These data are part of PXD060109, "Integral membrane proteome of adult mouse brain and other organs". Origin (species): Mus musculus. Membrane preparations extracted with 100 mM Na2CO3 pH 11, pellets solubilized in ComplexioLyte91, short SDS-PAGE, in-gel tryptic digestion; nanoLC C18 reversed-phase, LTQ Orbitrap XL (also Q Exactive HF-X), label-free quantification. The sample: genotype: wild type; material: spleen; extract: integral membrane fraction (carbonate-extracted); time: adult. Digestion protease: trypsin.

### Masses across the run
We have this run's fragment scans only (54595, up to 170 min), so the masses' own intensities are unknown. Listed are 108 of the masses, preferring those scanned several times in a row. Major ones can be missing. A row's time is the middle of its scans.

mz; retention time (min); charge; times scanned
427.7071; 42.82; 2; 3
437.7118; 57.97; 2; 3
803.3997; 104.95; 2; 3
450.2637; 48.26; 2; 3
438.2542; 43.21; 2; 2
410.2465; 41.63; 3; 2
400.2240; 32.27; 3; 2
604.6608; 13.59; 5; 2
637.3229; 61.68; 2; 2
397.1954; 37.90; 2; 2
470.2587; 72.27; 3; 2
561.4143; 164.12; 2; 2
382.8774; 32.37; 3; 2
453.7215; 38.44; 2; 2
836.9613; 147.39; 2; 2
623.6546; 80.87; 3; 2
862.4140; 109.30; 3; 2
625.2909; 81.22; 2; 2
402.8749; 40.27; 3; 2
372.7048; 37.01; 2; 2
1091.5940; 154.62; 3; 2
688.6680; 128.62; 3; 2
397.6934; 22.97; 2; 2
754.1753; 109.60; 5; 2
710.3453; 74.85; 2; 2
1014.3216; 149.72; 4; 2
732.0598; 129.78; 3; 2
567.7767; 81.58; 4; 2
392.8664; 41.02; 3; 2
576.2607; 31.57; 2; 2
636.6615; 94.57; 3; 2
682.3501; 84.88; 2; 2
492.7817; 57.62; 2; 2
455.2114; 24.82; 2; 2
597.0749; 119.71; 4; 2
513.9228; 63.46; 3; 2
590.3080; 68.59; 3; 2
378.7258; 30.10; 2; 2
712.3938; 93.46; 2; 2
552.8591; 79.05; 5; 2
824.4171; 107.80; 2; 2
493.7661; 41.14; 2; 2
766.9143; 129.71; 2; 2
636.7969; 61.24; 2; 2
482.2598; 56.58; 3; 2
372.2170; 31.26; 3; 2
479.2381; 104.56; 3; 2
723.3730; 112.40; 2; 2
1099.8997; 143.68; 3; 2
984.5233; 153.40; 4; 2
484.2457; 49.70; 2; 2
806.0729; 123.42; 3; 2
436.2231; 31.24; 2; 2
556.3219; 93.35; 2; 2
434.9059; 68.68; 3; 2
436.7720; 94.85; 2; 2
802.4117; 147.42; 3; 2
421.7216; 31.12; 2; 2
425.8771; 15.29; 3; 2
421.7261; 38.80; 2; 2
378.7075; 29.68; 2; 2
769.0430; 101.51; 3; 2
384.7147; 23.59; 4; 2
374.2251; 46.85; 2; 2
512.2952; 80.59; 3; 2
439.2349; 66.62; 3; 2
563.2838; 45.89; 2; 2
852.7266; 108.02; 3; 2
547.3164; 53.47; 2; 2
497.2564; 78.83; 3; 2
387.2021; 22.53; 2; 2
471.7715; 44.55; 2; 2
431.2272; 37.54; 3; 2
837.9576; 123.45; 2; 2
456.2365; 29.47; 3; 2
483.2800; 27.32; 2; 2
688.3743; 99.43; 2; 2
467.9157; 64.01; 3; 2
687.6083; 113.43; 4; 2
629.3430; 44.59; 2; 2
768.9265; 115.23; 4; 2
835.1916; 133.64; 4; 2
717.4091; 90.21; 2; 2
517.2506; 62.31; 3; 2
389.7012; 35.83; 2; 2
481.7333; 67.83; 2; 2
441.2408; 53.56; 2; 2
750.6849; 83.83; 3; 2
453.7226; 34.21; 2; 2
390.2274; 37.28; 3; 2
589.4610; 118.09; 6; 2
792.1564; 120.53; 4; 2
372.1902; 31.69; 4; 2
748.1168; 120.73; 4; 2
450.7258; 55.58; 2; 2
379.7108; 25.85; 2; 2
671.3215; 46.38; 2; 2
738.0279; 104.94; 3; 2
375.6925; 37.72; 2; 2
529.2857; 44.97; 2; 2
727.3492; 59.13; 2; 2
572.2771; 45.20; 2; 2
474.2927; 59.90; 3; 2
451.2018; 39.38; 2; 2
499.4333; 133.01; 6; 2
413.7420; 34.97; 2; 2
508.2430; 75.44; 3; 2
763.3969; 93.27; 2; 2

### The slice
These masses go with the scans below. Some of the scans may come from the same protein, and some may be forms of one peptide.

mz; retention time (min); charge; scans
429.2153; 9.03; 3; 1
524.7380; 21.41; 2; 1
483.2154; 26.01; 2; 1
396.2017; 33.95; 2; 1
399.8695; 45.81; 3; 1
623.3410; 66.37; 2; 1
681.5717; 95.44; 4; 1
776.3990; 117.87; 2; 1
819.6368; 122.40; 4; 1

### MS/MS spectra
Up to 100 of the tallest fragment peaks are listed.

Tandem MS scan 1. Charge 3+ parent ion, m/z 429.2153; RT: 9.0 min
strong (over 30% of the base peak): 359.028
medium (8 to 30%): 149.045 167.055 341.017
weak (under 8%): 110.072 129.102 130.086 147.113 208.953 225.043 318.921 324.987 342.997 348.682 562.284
Peptide: HKGTYHTNEAK
Match probability: 0.60
Not ruled out: none
Protein: Glycophorin-C (Gypc, Q78HU7) (or a close relative), if the peptide is right
Peaks accounted for: 110.072 imm(H), 129.102 y1-H2O, 130.086 y1-NH3, 147.113 y1, 562.284 y5

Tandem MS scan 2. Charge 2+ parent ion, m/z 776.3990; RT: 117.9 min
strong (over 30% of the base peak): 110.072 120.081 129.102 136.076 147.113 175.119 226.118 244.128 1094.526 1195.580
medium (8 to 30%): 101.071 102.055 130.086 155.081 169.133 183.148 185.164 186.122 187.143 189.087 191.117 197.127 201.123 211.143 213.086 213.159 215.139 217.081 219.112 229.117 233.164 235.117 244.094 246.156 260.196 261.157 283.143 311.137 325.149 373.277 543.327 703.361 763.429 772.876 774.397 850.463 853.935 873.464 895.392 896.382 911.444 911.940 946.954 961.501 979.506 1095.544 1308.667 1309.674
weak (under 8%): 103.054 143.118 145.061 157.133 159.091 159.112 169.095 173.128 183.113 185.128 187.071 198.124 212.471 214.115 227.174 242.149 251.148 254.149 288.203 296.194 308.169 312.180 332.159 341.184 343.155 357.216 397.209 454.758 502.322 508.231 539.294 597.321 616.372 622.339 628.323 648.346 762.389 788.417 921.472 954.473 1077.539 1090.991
Peptide: GSVLTDESFNELLK
Match probability: 0.99
Not ruled out: none
Protein: Toll-like receptor 2 (Tlr2, Q9QUN7)
Peaks accounted for: 102.055 imm(E), 120.081 imm(F), 129.102 y1-H2O, 130.086 y1-NH3, 145.061 b2, 147.113 y1, 226.118 b3-H2O, 244.128 b3, 260.196 y2, 357.216 b4, 373.277 y3, 502.322 y4, 616.372 y5, 763.429 y6, 850.463 y7, 961.501 y8-H2O, 979.506 y8, 1094.526 y9, 1195.580 y10, 1308.667 y11, 1309.674 y11 isotope

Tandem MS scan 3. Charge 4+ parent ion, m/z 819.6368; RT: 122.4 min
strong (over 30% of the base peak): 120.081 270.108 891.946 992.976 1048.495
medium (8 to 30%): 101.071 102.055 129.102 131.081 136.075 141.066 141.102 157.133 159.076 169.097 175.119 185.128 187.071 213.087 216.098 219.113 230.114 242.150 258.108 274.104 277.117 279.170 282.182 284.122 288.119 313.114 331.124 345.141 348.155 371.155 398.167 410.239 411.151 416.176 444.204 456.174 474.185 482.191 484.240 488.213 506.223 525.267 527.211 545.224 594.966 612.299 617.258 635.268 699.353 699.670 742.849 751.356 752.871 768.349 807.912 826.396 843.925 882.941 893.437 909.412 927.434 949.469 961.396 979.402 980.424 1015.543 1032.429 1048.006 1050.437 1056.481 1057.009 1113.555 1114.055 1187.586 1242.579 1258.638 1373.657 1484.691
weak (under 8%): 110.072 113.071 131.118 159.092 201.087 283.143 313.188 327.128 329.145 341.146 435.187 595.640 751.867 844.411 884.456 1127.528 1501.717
Peptide: GTEFAESADAALQSDPALQDAGDTSKKEYFI
Match probability: 0.99
Not ruled out: none
Protein: Glycophorin-C (Gypc, Q78HU7)
Peaks accounted for: 101.071 imm(Q), 102.055 imm(E), 120.081 imm(F), 131.081 a2, 136.075 imm(Y), 141.066 b2-H2O, 141.102 internal PA-CO, 157.133 internal AL-CO, 159.076 b2, 169.097 internal PA, 185.128 internal AL, 187.071 internal AD, 201.087 internal AE, 213.087 internal DP, 216.098 internal QS, 219.113 internal FA, 242.150 internal LQ, 258.108 internal ADA, 270.108 b3-H2O, 274.104 internal SAD, 277.117 internal EF, 279.170 y2, 282.182 internal PAL, 284.122 internal DPA, 288.119 b3, 313.114 internal QSD-H2O, 313.188 internal ALQ, 329.145 internal ADAA, 331.124 internal QSD, 345.141 internal SADA, 348.155 internal EFA, 371.155 internal SDPA, 410.239 internal PALQ, 435.187 b4, 488.213 b5-H2O, 506.223 b5, 525.267 internal PALQD, 594.966 y16+++, 617.258 b6-H2O, 635.268 b6, 742.849 y13-NH3++, 751.356 y13++, 807.912 y14++, 882.941 y16-H2O++, 891.946 y16++, 949.469 y17++, 961.396 b10-H2O, 979.402 b10, 992.976 y18++, 1015.543 y8, 1032.429 b11-H2O, 1048.006 y19-H2O++, 1048.495 y19-NH3++, 1050.437 b11, 1057.009 y19++, 1113.555 y20++, 1114.055 y20++ isotope, 1187.586 y10, 1258.638 y11, 1373.657 y12, 1484.691 y13-NH3, 1501.717 y13

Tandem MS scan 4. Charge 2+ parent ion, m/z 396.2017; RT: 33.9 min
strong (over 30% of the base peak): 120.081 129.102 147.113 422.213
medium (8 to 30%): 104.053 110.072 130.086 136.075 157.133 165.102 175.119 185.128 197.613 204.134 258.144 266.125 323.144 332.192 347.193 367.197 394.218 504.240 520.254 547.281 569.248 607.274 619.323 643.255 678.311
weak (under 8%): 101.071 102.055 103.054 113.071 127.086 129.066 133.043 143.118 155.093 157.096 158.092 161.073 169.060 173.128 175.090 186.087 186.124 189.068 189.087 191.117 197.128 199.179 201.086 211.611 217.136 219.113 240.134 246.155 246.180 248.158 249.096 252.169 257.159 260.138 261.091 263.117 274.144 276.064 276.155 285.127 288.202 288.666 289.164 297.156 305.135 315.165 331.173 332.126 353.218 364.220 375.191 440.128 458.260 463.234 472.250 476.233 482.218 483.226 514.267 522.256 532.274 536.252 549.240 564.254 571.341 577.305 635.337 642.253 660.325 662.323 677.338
Peptide: LAMEAEK
Match probability: 0.99
Not ruled out: none
Protein: Voltage-dependent calcium channel subunit alpha-2/delta-1 (Cacna2d1, O08532)
Peaks accounted for: 102.055 imm(E), 104.053 imm(M), 129.102 y1-H2O, 130.086 y1-NH3, 147.113 y1, 157.133 a2, 185.128 b2, 258.144 y2-H2O, 276.155 y2, 332.126 internal AME, 347.193 y3, 476.233 y4, 607.274 y5, 678.311 y6

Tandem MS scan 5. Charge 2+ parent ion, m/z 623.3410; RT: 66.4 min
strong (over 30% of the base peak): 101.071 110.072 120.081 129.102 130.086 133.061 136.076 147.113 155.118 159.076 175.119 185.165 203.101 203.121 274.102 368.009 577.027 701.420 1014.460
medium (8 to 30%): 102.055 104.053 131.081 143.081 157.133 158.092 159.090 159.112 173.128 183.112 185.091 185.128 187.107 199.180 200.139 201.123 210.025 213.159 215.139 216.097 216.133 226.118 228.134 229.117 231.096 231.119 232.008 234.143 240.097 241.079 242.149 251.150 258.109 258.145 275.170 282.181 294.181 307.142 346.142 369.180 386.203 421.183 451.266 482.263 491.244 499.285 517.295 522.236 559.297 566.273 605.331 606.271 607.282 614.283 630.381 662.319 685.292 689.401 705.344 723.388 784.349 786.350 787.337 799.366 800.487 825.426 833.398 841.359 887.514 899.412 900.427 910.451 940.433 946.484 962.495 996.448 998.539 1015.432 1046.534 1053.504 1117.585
Peptide: TEQSVALLEQK
Match probability: 0.90
Not ruled out: none
Protein: Microtubule-actin cross-linking factor 1, isoforms 1/2/3/4 (Macf1, Q9QXZ0)
Peaks accounted for: 101.071 imm(Q), 102.055 imm(E), 129.102 y1-H2O, 130.086 y1-NH3, 147.113 y1, 203.101 a2, 231.096 b2, 258.145 y2-NH3, 275.170 y2, 386.203 y3-H2O, 499.285 y4-H2O, 517.295 y4, 630.381 y5, 701.420 y6, 800.487 y7, 825.426 b8-NH3, 887.514 y8, 998.539 y9-NH3

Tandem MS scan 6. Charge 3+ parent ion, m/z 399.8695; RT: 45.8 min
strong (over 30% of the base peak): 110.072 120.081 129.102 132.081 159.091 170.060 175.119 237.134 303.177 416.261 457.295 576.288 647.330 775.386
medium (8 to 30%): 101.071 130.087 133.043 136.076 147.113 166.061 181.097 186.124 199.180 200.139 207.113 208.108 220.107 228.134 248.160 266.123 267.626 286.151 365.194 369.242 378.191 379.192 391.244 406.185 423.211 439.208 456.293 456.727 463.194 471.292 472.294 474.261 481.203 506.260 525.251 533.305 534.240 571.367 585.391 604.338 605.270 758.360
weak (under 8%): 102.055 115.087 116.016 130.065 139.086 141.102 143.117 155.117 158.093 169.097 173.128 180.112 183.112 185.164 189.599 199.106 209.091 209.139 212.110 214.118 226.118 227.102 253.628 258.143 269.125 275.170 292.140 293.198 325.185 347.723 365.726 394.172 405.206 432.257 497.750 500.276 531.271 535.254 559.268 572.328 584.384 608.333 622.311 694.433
Peptide: WVHQAC[Carbamidomethyl]LQR
Match probability: 0.99
Not ruled out: none
Protein: E3 ubiquitin-protein ligase MARCHF5 (Marchf5, Q3KNM2)
Peaks accounted for: 101.071 imm(Q), 110.072 imm(H), 133.043 imm(C(cam)), 158.093 y1-NH3, 159.091 imm(W), 175.119 y1, 212.110 b3++, 267.626 b4-NH3++, 286.151 b2, 303.177 y2, 365.194 internal VHQ, 405.206 b3-H2O, 416.261 y3, 423.211 b3, 439.208 b7-H2O++, 456.727 y7++, 497.750 y8-NH3++, 506.260 y8++, 534.240 b4-NH3, 559.268 y4-NH3, 576.288 y4, 622.311 b5, 647.330 y5, 758.360 y6-NH3, 775.386 y6

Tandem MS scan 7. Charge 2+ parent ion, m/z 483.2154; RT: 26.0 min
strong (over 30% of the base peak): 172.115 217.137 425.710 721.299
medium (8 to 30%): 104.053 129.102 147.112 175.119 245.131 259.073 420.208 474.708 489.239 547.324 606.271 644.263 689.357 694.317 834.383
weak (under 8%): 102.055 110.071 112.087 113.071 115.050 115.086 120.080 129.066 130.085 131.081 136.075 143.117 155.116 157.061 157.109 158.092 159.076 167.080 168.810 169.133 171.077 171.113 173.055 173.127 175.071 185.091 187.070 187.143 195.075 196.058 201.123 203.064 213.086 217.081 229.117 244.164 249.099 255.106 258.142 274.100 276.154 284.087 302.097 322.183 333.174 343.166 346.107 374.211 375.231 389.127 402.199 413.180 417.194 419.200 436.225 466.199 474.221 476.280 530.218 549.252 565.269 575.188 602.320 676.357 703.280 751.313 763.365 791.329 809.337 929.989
Peptide: MIDGESGEK
Match probability: 0.99
Not ruled out: none
Protein: Voltage-dependent calcium channel subunit alpha-2/delta-1 (Cacna2d1, O08532)
Peaks accounted for: 102.055 imm(E), 104.053 imm(M), 129.102 y1-H2O, 130.085 y1-NH3, 147.112 y1, 159.076 internal GE-CO, 173.055 internal DG, 187.070 internal GE, 201.123 internal ID-CO, 217.081 internal ES, 217.137 a2, 229.117 internal ID, 245.131 b2, 258.142 y2-H2O, 274.100 internal GES, 276.154 y2, 284.087 internal DGE-H2O, 302.097 internal DGE, 333.174 y3, 389.127 internal DGES, 402.199 y4-H2O, 420.208 y4, 549.252 y5, 606.271 y6, 703.280 y7-H2O, 721.299 y7, 834.383 y8

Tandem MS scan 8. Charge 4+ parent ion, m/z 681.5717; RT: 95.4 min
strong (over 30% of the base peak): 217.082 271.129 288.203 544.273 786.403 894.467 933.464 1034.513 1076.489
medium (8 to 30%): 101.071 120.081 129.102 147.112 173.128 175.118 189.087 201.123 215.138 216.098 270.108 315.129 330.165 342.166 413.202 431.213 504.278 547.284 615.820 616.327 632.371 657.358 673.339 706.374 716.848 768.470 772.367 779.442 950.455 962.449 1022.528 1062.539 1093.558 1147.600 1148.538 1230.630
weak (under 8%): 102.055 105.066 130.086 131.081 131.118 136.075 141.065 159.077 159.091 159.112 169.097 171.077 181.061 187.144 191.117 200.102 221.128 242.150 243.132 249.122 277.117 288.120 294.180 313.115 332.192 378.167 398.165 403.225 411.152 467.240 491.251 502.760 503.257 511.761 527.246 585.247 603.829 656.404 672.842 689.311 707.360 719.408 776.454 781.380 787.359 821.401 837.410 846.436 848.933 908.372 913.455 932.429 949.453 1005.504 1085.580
Relative to scan 3, the neutral mass is about 552.26 Da lighter. Shared peaks include scan 3's b2 and b3. Shifted by that mass, divided by the ion's charge: that scan's y11 to 706.374 (y7 here), y12 to 821.401 (y8 here), y13 to 949.453 (y9 here), y16++ to 615.820 (y12++ here), y17++ to 673.339 (y13++ here).
Peptide: GTEFAESADAALQSDPALQDAGDTSKK
Match probability: 0.90
Not ruled out: none
Protein: Glycophorin-C (Gypc, Q78HU7)
Peaks accounted for: 101.071 imm(Q), 102.055 imm(E), 120.081 imm(F), 129.102 y1-H2O, 130.086 y1-NH3, 131.081 a2, 141.065 b2-H2O, 147.112 y1, 159.077 b2, 270.108 b3-H2O, 288.120 b3, 615.820 y12++, 616.327 y12++ isotope, 673.339 y13++, 706.374 y7, 716.848 y14++, 772.367 y15-NH3++, 821.401 y8, 837.410 y16++, 908.372 b9, 932.429 y9-NH3, 949.453 y9, 1062.539 y10, 1230.630 y12

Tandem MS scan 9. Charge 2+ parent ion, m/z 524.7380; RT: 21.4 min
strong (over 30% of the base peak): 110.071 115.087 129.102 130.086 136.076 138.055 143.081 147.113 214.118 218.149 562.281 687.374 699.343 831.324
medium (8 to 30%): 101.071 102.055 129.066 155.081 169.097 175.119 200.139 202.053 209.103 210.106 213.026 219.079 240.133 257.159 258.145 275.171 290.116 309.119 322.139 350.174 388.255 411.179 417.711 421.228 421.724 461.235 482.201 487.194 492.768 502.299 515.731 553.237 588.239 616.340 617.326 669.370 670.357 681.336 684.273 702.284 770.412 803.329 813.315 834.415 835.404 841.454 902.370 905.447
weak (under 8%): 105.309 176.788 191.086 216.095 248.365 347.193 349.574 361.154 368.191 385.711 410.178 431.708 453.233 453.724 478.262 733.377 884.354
Peptide: [Formyl]-GTYHTNEAK
Match probability: 0.70
Not ruled out: GT[Formyl]YHTNEAK (confidence 0.15)
The doubt is over which residue is modified.
Protein: Glycophorin-C (Gypc, Q78HU7) (or a close relative)
Peaks accounted for under the best match: 102.055 imm(E), 110.071 imm(H), 129.102 y1-H2O, 130.086 y1-NH3, 136.076 imm(Y), 147.113 y1, 200.139 y2-H2O, 218.149 y2, 322.139 a3, 347.193 y3, 350.174 y6++, 431.708 y7++, 461.235 y4, 482.201 internal HTNE, 487.194 b4, 515.731 precursor-H2O++, 562.281 y5, 588.239 b5, 681.336 y6-H2O, 684.273 b6-H2O, 699.343 y6, 702.284 b6, 803.329 a7, 813.315 b7-H2O, 831.324 b7, 884.354 b8-H2O, 902.370 b8

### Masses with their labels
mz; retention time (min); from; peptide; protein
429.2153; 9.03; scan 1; HKGTYHTNEAK (uncertain); Gypc (or a close relative), if the peptide is right
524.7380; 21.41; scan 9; [Formyl]-GTYHTNEAK (site uncertain); Gypc (or a close relative)
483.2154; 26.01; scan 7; MIDGESGEK; Cacna2d1
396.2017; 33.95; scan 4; LAMEAEK; Cacna2d1
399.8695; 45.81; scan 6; WVHQAC[Carbamidomethyl]LQR; Marchf5
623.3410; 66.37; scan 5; TEQSVALLEQK; Macf1
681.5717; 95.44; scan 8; GTEFAESADAALQSDPALQDAGDTSKK; Gypc
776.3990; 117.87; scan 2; GSVLTDESFNELLK; Tlr2
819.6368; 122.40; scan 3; GTEFAESADAALQSDPALQDAGDTSKKEYFI; Gypc

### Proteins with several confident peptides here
- Scans 3, 8 and 9: 3 peptides of Glycophorin-C (Gypc, Q78HU7). These scans cover residues 56-95 of its 95 residues. 1 of the peptides could also come from a close relative. Scan 1 may belong here too.
- Scans 4 and 7: 2 peptides of Voltage-dependent calcium channel subunit alpha-2/delta-1 (Cacna2d1, O08532). These scans cover residues 100-106 and 578-586 of its 1103 residues.